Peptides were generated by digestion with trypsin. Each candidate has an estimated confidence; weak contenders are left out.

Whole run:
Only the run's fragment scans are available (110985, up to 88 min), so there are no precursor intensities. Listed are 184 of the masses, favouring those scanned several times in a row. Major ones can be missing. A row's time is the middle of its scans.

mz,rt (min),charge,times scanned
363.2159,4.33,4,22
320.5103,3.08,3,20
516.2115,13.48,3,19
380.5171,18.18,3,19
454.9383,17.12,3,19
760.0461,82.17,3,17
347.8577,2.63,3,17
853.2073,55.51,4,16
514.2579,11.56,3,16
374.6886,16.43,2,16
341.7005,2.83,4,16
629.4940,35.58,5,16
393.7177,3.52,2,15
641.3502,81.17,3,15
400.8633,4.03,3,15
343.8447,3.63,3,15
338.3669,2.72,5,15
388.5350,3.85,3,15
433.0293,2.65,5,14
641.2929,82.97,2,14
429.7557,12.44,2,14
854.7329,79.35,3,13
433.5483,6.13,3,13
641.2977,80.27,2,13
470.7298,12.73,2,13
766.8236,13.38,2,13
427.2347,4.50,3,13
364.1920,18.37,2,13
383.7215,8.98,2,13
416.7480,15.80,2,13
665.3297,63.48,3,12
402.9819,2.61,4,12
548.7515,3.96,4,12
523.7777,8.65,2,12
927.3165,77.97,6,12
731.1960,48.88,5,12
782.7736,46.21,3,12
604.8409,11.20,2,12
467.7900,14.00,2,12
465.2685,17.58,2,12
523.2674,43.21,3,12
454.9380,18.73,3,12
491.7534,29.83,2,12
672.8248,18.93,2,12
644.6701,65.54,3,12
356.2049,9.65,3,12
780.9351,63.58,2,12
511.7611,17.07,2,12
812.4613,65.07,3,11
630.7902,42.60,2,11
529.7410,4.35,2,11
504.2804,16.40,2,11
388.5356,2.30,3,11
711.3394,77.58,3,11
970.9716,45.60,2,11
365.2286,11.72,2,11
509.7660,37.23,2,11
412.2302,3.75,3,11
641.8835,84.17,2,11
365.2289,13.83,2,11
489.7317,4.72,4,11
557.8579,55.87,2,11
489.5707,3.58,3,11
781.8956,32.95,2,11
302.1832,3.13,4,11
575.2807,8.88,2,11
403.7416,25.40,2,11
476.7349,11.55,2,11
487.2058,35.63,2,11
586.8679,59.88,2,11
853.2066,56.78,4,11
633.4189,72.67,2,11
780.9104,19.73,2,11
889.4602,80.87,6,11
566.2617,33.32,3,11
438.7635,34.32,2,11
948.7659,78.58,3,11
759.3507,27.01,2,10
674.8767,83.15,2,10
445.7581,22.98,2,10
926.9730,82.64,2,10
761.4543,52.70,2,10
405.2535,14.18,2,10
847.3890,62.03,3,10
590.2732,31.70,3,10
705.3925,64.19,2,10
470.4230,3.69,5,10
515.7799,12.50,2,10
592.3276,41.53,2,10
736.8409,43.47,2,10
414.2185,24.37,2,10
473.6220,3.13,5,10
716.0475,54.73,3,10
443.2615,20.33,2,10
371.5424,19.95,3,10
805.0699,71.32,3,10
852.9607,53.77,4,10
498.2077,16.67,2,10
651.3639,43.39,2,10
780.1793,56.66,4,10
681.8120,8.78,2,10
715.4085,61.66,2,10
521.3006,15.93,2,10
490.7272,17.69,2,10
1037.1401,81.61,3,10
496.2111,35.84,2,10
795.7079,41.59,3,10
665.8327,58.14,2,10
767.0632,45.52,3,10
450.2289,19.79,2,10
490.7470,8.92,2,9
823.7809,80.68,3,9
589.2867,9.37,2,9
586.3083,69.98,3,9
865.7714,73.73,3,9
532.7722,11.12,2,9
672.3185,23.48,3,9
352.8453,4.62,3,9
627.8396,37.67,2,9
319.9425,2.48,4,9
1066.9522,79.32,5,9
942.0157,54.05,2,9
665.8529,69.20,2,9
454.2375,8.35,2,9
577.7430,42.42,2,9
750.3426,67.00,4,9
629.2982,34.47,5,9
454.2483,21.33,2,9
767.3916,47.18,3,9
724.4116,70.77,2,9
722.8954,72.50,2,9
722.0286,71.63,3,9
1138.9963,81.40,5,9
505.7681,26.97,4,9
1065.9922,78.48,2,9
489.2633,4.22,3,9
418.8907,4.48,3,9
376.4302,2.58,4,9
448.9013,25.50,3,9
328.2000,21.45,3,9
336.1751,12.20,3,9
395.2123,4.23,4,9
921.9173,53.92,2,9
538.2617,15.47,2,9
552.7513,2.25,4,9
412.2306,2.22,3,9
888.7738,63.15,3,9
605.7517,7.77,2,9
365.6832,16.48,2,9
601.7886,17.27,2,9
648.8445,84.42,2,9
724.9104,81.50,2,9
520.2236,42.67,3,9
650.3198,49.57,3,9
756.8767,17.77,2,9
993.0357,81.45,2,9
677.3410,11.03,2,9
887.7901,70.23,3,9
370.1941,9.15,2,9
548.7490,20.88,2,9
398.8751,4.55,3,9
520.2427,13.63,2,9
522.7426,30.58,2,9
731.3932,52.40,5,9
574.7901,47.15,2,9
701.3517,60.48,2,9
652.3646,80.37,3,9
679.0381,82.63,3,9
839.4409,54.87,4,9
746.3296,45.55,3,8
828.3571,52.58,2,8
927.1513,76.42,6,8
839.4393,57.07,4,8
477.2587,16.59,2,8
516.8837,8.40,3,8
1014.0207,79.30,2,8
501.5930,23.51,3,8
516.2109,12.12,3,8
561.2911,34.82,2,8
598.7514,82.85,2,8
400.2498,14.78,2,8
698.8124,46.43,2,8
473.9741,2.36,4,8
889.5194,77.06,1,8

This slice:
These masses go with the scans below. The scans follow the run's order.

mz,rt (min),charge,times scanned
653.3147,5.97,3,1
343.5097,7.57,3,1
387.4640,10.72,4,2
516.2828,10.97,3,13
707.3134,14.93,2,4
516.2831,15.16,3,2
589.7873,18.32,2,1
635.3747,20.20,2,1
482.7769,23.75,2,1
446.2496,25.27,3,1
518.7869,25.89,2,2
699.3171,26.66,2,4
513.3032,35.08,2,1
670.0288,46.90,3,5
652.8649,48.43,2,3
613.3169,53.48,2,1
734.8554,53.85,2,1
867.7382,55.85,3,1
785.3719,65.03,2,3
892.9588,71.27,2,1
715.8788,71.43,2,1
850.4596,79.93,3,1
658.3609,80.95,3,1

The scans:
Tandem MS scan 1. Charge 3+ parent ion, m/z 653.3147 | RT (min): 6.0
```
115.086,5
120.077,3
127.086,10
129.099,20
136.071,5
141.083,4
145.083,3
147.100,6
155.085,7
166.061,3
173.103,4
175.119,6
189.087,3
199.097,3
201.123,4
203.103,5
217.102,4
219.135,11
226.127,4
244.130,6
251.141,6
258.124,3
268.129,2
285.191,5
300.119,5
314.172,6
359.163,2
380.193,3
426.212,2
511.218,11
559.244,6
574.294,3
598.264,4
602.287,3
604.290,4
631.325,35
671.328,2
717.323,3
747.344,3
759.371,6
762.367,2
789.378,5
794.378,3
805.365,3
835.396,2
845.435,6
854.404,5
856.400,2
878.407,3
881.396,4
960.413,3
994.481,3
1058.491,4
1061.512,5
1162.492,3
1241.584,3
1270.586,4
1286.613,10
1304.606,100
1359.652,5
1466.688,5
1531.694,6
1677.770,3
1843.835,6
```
Marked peaks: 175.119: y1 +R, 574.294: y5, 845.435: y8 +GTI, 1061.512: y10 +SE, 789.378: y15(2+), 1843.835: y17 +HE, 380.193: b3 +IHE, 856.400: b16(2+), 1286.613: y12-H2O, 878.407: b8-H2O
Sequence: IHESGEKDSEGTINDVAR isolated at M+1
Assignment confidence: fair

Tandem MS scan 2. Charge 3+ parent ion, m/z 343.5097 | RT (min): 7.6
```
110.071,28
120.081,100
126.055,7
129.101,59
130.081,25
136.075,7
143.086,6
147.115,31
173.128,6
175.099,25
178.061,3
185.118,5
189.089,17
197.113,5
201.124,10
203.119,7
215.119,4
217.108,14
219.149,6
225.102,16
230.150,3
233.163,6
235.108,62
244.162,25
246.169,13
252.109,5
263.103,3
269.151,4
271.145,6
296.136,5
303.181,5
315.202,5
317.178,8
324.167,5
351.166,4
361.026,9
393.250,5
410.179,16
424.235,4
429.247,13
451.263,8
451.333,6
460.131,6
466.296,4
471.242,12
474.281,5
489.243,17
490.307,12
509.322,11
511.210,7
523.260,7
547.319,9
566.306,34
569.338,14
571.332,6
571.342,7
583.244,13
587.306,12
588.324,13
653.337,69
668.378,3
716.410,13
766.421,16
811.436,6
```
Marked peaks: 147.115: y1 +K, 244.162: y2 +P, 315.202: y3 +A, 429.247: y4 +N, 566.306: y5 +H, 653.337: y6 +S, 766.421: y7 +L, 263.103: b2 +DF, 129.101: y1-H2O, 235.108: a2, 173.128: internal LS-CO, 201.124: internal LS, 252.109: internal HN, 410.179: internal SHNA, 110.071: imm(H), 120.081: imm(F)
Sequence: DFLSHNAPK
Assignment confidence: firm

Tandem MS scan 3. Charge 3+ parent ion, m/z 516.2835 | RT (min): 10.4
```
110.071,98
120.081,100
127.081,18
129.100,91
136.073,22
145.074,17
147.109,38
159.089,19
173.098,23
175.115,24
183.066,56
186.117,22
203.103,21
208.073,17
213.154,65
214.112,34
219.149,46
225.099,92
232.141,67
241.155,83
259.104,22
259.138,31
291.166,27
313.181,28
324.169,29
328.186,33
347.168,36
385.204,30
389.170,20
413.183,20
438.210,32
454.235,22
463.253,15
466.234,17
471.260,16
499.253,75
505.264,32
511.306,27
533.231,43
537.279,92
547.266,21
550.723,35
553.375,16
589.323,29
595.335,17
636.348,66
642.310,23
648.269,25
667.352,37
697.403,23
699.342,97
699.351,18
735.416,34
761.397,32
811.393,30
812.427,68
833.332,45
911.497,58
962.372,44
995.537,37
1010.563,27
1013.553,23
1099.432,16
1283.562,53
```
Marked peaks: 291.166: y3 +SGK, 505.264: y5 +VD, 699.342: y7 +GH, 812.427: y8 +I, 911.497: y9 +V, 1010.563: y10 +V, 225.099: b2 +SH, 324.169: b3 +V, 438.210: b4 +N, 537.279: b5 +V, 636.348: b6 +V, 735.416: b7 +V, 389.170: y4-NH3, 110.071: imm(H)
Sequence: SHVNVVVIGHVDSGK
Assignment confidence: firm

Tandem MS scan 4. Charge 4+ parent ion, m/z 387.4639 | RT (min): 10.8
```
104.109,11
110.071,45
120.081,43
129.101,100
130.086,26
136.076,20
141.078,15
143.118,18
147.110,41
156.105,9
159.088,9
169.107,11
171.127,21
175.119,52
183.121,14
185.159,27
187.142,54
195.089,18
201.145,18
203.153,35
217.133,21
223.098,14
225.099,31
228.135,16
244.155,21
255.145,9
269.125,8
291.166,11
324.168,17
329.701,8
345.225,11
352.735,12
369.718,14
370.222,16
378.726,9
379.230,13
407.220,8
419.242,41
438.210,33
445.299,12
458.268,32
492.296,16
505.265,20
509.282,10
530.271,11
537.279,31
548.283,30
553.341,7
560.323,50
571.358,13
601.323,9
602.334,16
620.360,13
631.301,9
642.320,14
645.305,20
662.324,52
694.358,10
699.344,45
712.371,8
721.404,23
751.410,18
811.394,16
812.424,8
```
Same neutral mass as scan 3, in a different charge state and at about the same time. Recurring here: that scan's b2, b3, b4, b5, y3, y5, y7 and y8.
Marked peaks: 147.110: y1 +K, 291.166: y3 +SG, 505.265: y5 +VD, 642.320: y6 +H, 699.344: y7 +G, 812.424: y8 +I, 225.099: b2 +SH, 324.168: b3 +V, 438.210: b4 +N, 537.279: b5 +V, 130.086: y1-NH3, 195.089: y4-NH3(2+), 721.404: y14-H2O(2+), 509.282: a5, 110.071: imm(H)
Sequence: SHVNVVVIGHVDSGK
Assignment confidence: firm

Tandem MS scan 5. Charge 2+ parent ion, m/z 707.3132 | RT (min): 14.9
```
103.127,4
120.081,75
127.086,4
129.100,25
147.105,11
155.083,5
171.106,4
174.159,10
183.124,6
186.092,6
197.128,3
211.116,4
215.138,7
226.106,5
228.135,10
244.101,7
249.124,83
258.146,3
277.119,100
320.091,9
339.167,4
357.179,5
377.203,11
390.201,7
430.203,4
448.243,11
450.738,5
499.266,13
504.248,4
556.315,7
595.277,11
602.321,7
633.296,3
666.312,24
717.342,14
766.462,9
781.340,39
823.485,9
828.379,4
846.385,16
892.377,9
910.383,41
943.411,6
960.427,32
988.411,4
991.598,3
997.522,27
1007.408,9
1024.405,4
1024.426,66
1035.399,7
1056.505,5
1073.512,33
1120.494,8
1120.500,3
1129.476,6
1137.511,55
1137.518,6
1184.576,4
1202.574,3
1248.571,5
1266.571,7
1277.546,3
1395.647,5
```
Marked peaks: 377.203: y3 +TEK, 448.243: y4 +A, 595.277: y5 +M[Oxidation], 666.312: y6 +A, 781.340: y7 +D, 910.383: y8 +E, 1024.426: y9 +N, 1137.511: y10 +L, 277.119: b2 +FE, 390.201: b3 +L, 504.248: b4 +N, 258.146: y2-H2O, 717.342: y7-CH4SO, 846.385: y8-CH4SO, 892.377: y8-H2O, 960.427: y9-CH4SO, 1007.408: y9-NH3, 1073.512: y10-CH4SO, 1120.494: y10-NH3, 249.124: a2, 228.135: internal LN, 339.167: internal ELN-H2O, 357.179: internal ELN, 120.081: imm(F)
Sequence: FELNEDAM[Oxidation]ATEK
Assignment confidence: firm

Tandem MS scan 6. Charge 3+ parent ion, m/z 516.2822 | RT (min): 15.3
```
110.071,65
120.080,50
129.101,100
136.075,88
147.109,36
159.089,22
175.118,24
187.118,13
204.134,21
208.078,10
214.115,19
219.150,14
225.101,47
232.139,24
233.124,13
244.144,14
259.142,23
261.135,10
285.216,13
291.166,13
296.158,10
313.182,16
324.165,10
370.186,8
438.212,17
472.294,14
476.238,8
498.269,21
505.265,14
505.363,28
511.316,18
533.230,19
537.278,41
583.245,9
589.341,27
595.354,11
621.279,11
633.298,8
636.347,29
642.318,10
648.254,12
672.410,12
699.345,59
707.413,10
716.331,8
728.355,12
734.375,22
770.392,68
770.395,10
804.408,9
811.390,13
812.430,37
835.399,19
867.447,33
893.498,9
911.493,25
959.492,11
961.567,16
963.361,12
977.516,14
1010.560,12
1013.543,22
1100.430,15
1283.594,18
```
The same neutral mass as scan 4, in a different charge state, but 5 min later. Shared peaks include that scan's b3, b4, b5, y3, y5, y6, y7 and y8.
Marked peaks: 204.134: y2 +GK, 291.166: y3 +S, 505.265: y5 +VD, 642.318: y6 +H, 699.345: y7 +G, 812.430: y8 +I, 911.493: y9 +V, 1010.560: y10 +V, 225.101: b2 +SH, 324.165: b3 +V, 438.212: b4 +N, 537.278: b5 +V, 636.347: b6 +V, 129.101: y1-H2O, 893.498: y9-H2O, 110.071: imm(H)
Sequence: SHVNVVVIGHVDSGK
Assignment confidence: firm

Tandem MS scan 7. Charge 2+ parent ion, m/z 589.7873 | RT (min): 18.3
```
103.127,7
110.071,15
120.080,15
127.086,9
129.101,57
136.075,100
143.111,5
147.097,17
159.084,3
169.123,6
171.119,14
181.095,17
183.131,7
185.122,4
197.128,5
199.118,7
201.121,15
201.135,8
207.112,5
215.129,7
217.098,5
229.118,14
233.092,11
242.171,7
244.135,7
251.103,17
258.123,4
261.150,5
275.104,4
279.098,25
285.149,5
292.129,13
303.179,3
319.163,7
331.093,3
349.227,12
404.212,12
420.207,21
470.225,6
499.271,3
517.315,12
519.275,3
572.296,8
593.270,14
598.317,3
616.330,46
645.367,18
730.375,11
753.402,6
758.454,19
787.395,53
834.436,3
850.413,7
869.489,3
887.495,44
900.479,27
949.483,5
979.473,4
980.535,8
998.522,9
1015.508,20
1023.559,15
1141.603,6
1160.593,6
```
Marked peaks: 319.163: y3 +GDK, 420.207: y4 +T, 519.275: y5 +V, 616.330: y6 +P, 730.375: y7 +N, 787.395: y8 +G, 900.479: y9 +I, 1015.508: y10 +D, 279.098: b2 +YD, 129.101: y1-H2O, 598.317: y6-H2O, 251.103: a2, 470.225: internal PVTGD, 136.075: imm(Y)
Sequence: YDIGNPVTGDK
Assignment confidence: firm

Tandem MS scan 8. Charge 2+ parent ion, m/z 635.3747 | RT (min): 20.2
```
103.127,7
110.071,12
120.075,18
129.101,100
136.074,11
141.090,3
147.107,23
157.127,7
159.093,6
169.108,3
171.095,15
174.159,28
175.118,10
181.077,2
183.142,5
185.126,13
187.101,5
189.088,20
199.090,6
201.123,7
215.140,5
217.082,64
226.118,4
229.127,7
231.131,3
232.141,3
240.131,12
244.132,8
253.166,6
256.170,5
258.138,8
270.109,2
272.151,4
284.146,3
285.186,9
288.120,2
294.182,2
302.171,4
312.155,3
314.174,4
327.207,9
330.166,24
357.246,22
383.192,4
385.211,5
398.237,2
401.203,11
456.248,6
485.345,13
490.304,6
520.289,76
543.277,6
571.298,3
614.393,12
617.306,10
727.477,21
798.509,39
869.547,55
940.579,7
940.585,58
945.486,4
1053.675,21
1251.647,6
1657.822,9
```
Marked peaks: 357.246: y3 +PLK, 485.345: y4 +K, 614.393: y5 +E, 727.477: y6 +I, 798.509: y7 +A, 869.547: y8 +A, 940.585: y9 +A, 1053.675: y10 +I, 217.082: b2 +SE, 330.166: b3 +I, 401.203: b4 +A, 543.277: b6 +AA, 129.101: y1-H2O, 312.155: b3-H2O, 383.192: b4-H2O, 189.088: a2, 302.171: a3, 314.174: internal EIA, 385.211: internal EIAA
Sequence: SEIAAAIEKPLK
Assignment confidence: firm

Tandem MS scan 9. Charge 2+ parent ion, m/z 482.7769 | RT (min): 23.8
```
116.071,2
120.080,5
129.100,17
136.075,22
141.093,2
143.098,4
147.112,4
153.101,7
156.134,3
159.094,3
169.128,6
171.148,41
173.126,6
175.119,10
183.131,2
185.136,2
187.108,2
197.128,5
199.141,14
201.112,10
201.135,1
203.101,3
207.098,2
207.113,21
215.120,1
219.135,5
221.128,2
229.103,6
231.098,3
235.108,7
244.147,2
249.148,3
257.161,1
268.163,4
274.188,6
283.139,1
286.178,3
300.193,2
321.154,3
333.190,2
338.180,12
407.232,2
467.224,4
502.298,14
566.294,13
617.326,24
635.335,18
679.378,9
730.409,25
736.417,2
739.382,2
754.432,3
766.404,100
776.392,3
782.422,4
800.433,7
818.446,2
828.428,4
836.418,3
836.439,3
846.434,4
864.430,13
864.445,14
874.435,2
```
Marked peaks: 175.119: y1 +R, 338.180: y2 +Y, 467.224: y3 +E, 566.294: y4 +V, 679.378: y5 +L, 766.404: y6 +S, 199.141: b2 +VV, 286.178: b3 +S, 321.154: y2-NH3, 268.163: b3-H2O, 171.148: a2, 187.108: internal VS, 300.193: internal VSL, 136.075: imm(Y)
Sequence: VVSLVEYR
Assignment confidence: firm

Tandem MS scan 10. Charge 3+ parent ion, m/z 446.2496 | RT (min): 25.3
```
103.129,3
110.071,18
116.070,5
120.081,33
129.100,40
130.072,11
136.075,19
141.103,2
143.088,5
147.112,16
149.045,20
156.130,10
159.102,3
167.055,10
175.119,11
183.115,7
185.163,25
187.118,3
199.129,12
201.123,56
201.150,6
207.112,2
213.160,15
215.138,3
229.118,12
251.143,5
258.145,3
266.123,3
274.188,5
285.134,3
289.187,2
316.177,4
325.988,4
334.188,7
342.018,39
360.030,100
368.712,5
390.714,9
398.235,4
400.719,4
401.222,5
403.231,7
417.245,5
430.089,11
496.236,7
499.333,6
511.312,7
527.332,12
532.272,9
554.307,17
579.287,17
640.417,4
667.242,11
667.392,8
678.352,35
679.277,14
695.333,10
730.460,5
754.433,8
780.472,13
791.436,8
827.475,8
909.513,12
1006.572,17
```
Marked peaks: 147.112: y1 +K, 289.187: y3 +AA, 417.245: y4 +Q, 554.307: y5 +H, 667.392: y6 +I, 780.472: y7 +L, 909.513: y8 +E, 1006.572: y9 +P, 229.118: b2 +DL, 201.123: a2, 110.071: imm(H)
Sequence: DLTPELIHQAAK isolated at M+1
Assignment confidence: firm

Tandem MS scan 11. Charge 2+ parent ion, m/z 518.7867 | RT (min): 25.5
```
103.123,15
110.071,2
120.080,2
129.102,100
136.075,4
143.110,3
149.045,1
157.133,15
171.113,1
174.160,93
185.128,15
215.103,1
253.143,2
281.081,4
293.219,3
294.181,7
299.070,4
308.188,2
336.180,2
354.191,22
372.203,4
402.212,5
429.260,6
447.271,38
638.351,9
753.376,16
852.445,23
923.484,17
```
Marked peaks: 294.181: y2 +FK, 753.376: y6, 852.445: y7 +V, 923.484: y8 +A, 185.128: b2 +IA, 372.203: b7(2+), 129.102: y1-H2O, 157.133: a2, 120.080: imm(F)
Sequence: IAVSEDKFK
Assignment confidence: fair

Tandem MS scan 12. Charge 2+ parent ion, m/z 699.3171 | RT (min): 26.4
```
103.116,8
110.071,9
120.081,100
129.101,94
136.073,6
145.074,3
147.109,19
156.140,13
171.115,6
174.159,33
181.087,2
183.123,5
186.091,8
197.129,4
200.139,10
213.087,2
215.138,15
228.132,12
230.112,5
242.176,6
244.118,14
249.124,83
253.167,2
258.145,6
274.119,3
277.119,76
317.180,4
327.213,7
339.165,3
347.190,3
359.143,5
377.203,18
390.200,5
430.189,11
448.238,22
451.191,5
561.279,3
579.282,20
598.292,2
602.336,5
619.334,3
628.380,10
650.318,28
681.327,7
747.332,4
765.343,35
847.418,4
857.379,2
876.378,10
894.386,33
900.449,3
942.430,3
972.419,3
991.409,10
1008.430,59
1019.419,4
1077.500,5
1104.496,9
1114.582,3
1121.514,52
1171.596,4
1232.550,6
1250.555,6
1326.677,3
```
Against scan 5, the neutral mass is about 15.99 Da lighter. Shared peaks include scan 5's b2, b3, y3 and y4. Moved by the same mass: that scan's y5 to 579.282, y6 to 650.318, y7 to 765.343, y8 to 894.386, y9 to 1008.430.
Marked peaks: 377.203: y3 +TEK, 448.238: y4 +A, 579.282: y5 +M, 650.318: y6 +A, 765.343: y7 +D, 894.386: y8 +E, 1008.430: y9 +N, 1121.514: y10 +L, 1250.555: y11 +E, 277.119: b2 +FE, 390.200: b3 +L, 129.101: y1-H2O, 258.145: y2-H2O, 747.332: y7-H2O, 876.378: y8-H2O, 991.409: y9-NH3, 1104.496: y10-NH3, 1232.550: y11-H2O, 249.124: a2, 200.139: internal LN-CO, 228.132: internal LN, 120.081: imm(F)
Sequence: FELNEDAMATEK
Assignment confidence: firm

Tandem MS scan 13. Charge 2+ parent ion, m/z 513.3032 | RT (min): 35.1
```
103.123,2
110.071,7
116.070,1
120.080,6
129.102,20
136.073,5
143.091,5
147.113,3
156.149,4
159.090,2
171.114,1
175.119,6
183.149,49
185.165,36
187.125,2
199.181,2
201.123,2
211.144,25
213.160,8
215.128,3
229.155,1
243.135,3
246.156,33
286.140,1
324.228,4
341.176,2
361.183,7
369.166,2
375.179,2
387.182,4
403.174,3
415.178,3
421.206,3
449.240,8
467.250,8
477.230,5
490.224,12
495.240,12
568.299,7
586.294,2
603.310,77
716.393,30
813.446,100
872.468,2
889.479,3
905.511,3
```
Marked peaks: 175.119: y1 +R, 246.156: y2 +A, 361.183: y3 +D, 490.224: y4 +E, 603.310: y5 +I, 716.393: y6 +I, 813.446: y7 +P, 213.160: b2 +VI, 185.165: a2, 183.149: internal IP-CO, 211.144: internal IP, 243.135: internal IE, 324.228: internal IPI, 568.299: internal PIIED
Sequence: VIPIIEDAR
Assignment confidence: firm

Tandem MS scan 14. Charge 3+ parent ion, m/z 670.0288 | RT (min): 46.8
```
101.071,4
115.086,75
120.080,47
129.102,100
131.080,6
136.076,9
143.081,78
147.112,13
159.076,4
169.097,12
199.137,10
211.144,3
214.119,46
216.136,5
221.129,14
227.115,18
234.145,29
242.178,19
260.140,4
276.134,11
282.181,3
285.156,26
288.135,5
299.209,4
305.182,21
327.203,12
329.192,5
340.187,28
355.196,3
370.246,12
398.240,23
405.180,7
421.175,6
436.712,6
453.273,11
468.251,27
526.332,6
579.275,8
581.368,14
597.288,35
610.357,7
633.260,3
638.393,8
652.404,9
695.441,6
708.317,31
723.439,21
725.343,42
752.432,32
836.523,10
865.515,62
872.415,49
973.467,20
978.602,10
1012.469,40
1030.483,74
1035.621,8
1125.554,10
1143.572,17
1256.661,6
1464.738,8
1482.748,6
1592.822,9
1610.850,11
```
Marked peaks: 147.112: y1 +K, 234.145: y2 +S, 305.182: y3 +A, 468.251: y4 +Y, 597.288: y5 +E, 725.343: y6 +Q, 872.415: y7 +F, 436.712: y7(2+), 973.467: y8 +T, 1030.483: y9 +G, 1143.572: y10 +L, 1256.661: y11 +L, 1482.748: y13 +PE, 1610.850: y14 +K, 143.081: b2 +AA, 214.119: b3 +A, 285.156: b4 +A, 398.240: b5 +L, 526.332: b6 +K, 752.432: b8 +PE, 865.515: b9 +L, 978.602: b10 +L, 1035.621: b11 +G, 129.102: y1-H2O, 216.136: y2-H2O, 579.275: y5-H2O, 708.317: y6-NH3, 1012.469: y9-H2O, 1125.554: y10-H2O, 1464.738: y13-H2O, 1592.822: y14-H2O, 115.086: a2, 370.246: a5, 159.076: internal GT, 276.134: internal FQ, 327.203: internal AAAL, 340.187: internal PEL, 355.196: internal KPE, 405.180: internal FQE, 421.175: internal QEY, 453.273: internal PELL, 101.071: imm(Q), 120.080: imm(F), 136.076: imm(Y)
Sequence: AAAALKPELLGTFQEYASK
Assignment confidence: firm

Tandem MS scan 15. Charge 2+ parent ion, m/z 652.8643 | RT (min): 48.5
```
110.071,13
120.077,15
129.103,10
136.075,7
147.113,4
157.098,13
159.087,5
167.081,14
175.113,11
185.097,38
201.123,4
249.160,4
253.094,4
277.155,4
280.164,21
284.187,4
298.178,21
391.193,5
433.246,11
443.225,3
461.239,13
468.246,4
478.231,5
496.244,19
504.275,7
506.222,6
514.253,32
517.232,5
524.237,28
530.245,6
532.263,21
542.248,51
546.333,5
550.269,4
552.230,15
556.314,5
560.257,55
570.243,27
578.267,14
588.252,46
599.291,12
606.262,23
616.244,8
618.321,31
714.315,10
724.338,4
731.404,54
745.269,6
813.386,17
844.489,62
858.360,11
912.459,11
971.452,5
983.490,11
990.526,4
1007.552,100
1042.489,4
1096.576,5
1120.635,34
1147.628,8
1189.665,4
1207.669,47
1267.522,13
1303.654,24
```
Marked peaks: 391.193: y3 +SER, 504.275: y4 +L, 618.321: y5 +N, 731.404: y6 +I, 844.489: y7 +L, 1007.552: y8 +Y, 1120.635: y9 +I, 1207.669: y10 +S, 298.178: b3 +PSI, 461.239: b4 +Y, 990.526: y8-NH3, 1189.665: y10-H2O, 167.081: b2-H2O, 280.164: b3-H2O, 443.225: b4-H2O, 556.314: b5-H2O, 157.098: a2, 433.246: a4, 201.123: internal SI, 249.160: internal IY-CO, 277.155: internal IY, 136.075: imm(Y)
Sequence: PSIYLINLSER
Assignment confidence: firm

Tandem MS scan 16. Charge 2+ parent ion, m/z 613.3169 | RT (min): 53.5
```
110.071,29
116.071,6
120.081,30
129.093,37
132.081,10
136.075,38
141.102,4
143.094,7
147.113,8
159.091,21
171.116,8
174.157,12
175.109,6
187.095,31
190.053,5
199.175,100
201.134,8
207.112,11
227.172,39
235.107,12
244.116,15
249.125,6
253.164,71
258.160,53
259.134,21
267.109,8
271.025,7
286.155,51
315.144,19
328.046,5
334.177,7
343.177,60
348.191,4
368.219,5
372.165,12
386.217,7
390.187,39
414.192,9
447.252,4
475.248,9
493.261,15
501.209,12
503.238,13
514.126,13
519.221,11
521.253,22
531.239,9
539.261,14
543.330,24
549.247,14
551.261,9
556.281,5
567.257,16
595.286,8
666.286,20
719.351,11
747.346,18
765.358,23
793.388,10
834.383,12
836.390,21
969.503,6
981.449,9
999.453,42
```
Marked peaks: 519.221: y4, 666.286: y5 +F, 765.358: y6 +V, 836.390: y7 +A, 999.453: y8 +Y, 227.172: b2 +II, 235.107: y2-H2O, 372.165: y3-H2O, 501.209: y4-H2O, 747.346: y6-H2O, 981.449: y8-H2O, 334.177: internal YAV, 348.191: internal IYA, 110.071: imm(H), 120.081: imm(F), 136.075: imm(Y)
Sequence: IIYAVFEHSF
Assignment confidence: firm

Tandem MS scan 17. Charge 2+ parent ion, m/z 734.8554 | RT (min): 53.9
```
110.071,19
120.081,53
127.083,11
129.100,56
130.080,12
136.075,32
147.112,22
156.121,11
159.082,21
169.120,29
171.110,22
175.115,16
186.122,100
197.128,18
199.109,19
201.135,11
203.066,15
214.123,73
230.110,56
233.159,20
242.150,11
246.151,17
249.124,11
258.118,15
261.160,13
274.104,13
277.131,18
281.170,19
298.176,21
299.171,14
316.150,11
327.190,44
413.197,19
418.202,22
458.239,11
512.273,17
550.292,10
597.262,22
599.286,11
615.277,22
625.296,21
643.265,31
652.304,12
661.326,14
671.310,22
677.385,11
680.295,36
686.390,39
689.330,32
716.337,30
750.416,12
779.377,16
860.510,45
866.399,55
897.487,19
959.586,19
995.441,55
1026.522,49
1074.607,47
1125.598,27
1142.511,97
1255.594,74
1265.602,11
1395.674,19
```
Marked peaks: 418.202: y3 +ENR, 680.295: y5 +FD, 779.377: y6 +V, 866.399: y7 +S, 995.441: y8 +E, 1142.511: y9 +F, 1255.594: y10 +L, 214.123: b2 +NV, 186.122: a2, 316.150: internal ESV, 120.081: imm(F)
Sequence: NVLFESVFDENR
Assignment confidence: firm

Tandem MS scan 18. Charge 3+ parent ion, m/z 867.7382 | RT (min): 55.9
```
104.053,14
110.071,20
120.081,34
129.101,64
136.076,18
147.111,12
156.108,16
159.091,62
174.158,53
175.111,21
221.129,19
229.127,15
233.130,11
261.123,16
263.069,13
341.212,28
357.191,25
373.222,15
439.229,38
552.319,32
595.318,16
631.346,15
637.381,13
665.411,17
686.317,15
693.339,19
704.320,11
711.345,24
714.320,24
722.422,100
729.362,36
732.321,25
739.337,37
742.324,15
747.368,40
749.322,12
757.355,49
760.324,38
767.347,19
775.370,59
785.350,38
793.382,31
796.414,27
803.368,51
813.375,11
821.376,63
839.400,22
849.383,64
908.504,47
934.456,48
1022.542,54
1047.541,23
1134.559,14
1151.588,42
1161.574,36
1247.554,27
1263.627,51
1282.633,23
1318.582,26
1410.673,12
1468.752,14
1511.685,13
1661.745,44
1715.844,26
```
Marked peaks: 439.229: y3 +TYR, 552.319: y4 +I, 665.411: y5 +L, 722.422: y6 +G, 908.504: y7 +W, 1022.542: y8 +N, 1151.588: y9 +E, 1282.633: y10 +M, 1410.673: y12 +GA, 1715.844: y15 +FSA, 263.069: b2 +M[Oxidation]D, 1247.554: b12, 1318.582: b13 +A, 1134.559: y9-NH3, 357.191: internal WGL, 104.053: imm(M), 110.071: imm(H), 120.081: imm(F), 136.076: imm(Y), 159.091: imm(W)
Sequence: M[Oxidation]DSVAVHEFSAGAMENWGLITYR isolated at M+1
Assignment confidence: firm

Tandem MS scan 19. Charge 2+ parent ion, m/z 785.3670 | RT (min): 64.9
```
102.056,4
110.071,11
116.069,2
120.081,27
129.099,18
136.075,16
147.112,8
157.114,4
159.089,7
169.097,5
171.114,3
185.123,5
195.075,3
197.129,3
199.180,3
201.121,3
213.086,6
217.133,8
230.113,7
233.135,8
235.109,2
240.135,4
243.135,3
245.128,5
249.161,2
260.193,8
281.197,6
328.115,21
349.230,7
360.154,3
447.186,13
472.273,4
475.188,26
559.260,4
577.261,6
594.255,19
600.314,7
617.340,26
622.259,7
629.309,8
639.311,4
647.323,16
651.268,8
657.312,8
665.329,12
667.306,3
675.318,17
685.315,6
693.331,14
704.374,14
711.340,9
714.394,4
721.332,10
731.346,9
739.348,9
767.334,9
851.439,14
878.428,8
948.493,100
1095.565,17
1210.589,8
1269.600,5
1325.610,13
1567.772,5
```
Marked peaks: 617.340: y5, 704.374: y6 +S, 851.439: y7 +F, 948.493: y8 +P, 1095.565: y9 +F, 1210.589: y10 +D, 1325.610: y11 +D, 245.128: b2 +FP, 360.154: b3 +D, 475.188: b4 +D, 622.259: b5 +F, 600.314: y5-NH3, 217.133: a2, 447.186: a4, 594.255: a5, 213.086: internal PD, 235.109: internal FS, 328.115: internal PDD, 120.081: imm(F)
Sequence: FPDDFPFSPPTFR
Assignment confidence: good

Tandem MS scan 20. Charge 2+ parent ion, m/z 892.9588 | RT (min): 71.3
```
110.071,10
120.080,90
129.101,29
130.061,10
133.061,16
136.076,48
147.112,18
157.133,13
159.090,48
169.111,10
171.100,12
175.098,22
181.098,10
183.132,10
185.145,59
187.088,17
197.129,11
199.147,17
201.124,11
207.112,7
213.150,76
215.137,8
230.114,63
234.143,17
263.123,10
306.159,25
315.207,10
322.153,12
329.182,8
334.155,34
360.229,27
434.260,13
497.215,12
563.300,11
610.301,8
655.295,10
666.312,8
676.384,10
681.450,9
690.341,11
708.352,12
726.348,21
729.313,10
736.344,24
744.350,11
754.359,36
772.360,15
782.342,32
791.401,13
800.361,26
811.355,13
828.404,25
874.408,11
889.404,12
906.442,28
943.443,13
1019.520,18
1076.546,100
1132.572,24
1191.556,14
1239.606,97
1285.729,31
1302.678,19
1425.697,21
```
Marked peaks: 147.112: y1 +K, 234.143: y2 +S, 434.260: y4 +TV, 563.300: y5 +E, 676.384: y6 +L, 791.401: y7 +D, 906.442: y8 +D, 1019.520: y9 +I, 1076.546: y10 +G, 1239.606: y11 +Y, 1425.697: y12 +W, 360.229: b3 +VLF, 129.101: y1-H2O, 315.207: y3-H2O, 889.404: y8-NH3, 497.215: internal FWY, 610.301: internal LFWY, 120.080: imm(F), 136.076: imm(Y), 159.090: imm(W)
Sequence: VLFWYGIDDLETVSK
Assignment confidence: firm

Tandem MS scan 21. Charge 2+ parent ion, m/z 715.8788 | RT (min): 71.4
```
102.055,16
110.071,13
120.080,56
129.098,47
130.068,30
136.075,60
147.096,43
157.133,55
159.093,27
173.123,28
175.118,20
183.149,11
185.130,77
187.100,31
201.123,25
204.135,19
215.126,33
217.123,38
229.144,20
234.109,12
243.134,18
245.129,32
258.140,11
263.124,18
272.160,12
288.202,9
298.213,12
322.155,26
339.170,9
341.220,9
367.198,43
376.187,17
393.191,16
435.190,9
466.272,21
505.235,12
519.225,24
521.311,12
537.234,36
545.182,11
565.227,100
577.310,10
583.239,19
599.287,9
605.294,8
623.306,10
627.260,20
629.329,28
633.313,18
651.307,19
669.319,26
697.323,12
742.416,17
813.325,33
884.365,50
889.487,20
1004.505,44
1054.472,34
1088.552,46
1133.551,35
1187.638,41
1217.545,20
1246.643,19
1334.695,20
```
Marked peaks: 204.135: y2 +GK, 367.198: y3 +Y, 466.272: y4 +V, 629.329: y5 +Y, 742.416: y6 +L, 889.487: y7 +F, 1004.505: y8 +D, 1133.551: y9 +E, 1246.643: y10 +L, 185.130: b2 +LA, 298.213: b3 +L, 157.133: a2, 376.187: internal DFL, 505.235: internal LEDF, 102.055: imm(E), 120.080: imm(F), 136.075: imm(Y)
Sequence: LALEDFLYVYGK
Assignment confidence: firm

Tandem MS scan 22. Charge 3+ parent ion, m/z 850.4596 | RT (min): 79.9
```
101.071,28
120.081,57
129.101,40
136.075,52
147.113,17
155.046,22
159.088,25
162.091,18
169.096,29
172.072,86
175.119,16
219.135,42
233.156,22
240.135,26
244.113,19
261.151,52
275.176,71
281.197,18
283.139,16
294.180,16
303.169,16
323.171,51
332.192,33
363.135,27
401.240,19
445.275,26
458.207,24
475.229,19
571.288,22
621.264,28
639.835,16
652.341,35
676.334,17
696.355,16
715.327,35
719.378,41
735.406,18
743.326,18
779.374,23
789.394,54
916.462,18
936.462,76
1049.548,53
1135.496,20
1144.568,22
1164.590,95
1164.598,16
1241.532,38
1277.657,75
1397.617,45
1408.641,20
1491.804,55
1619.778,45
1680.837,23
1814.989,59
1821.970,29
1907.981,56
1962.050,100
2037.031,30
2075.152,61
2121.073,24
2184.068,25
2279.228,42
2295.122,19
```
Marked peaks: 147.113: y1 +K, 261.151: y2 +N, 332.192: y3 +A, 445.275: y4 +I, 1814.989: y16, 1962.050: y17 +F, 2075.152: y18 +I, 2279.228: y20 +GF, 172.072: b2 +GN, 475.229: b5 +VGF, 129.101: y1-H2O, 155.046: b2-NH3, 458.207: b5-NH3, 571.288: b6-NH3, 101.071: imm(Q), 120.081: imm(F)
Sequence: GNVGFIFTNESLQEIKDVIIANK
Assignment confidence: good

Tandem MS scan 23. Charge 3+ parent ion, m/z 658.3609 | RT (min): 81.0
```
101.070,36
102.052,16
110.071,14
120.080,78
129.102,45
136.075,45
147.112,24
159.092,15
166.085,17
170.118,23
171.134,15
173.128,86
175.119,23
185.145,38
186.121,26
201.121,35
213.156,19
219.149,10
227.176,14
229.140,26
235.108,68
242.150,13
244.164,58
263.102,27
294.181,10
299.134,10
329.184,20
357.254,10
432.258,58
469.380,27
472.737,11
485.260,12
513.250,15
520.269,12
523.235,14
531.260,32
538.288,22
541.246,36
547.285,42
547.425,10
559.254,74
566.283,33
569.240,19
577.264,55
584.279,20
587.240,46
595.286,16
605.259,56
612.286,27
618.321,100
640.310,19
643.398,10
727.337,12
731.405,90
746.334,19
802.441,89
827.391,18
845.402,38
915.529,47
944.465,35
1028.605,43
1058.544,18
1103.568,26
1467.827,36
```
Marked peaks: 175.119: y1 +R, 432.258: y4 +GLS, 547.285: y5 +D, 618.321: y6 +A, 731.405: y7 +I, 802.441: y8 +A, 915.529: y9 +L, 1028.605: y10 +L, 201.121: b2 +SL, 329.184: b3 +Q, 746.334: b7, 845.402: b8 +V, 944.465: b9 +V, 827.391: b8-H2O, 173.128: a2, 101.070: imm(Q)
Sequence: SLQSTDNVVLLAIADGLSR isolated at M+1
Assignment confidence: firm

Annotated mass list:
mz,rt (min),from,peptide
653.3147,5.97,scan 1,IHESGEKDSEGTINDVAR isolated at M+1 (uncertain)
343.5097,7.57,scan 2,DFLSHNAPK
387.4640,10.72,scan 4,SHVNVVVIGHVDSGK
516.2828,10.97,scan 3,SHVNVVVIGHVDSGK
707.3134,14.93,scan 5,FELNEDAM[Oxidation]ATEK
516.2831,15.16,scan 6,SHVNVVVIGHVDSGK
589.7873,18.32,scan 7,YDIGNPVTGDK
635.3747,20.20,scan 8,SEIAAAIEKPLK
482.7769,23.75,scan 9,VVSLVEYR
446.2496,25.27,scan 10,DLTPELIHQAAK isolated at M+1
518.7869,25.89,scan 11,IAVSEDKFK (uncertain)
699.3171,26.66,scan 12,FELNEDAMATEK
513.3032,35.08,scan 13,VIPIIEDAR
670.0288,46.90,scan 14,AAAALKPELLGTFQEYASK
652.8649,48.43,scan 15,PSIYLINLSER
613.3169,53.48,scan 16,IIYAVFEHSF
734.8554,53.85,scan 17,NVLFESVFDENR
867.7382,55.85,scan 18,M[Oxidation]DSVAVHEFSAGAMENWGLITYR isolated at M+1
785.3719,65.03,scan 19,FPDDFPFSPPTFR
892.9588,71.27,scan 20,VLFWYGIDDLETVSK
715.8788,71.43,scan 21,LALEDFLYVYGK
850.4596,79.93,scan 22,GNVGFIFTNESLQEIKDVIIANK
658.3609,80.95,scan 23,SLQSTDNVVLLAIADGLSR isolated at M+1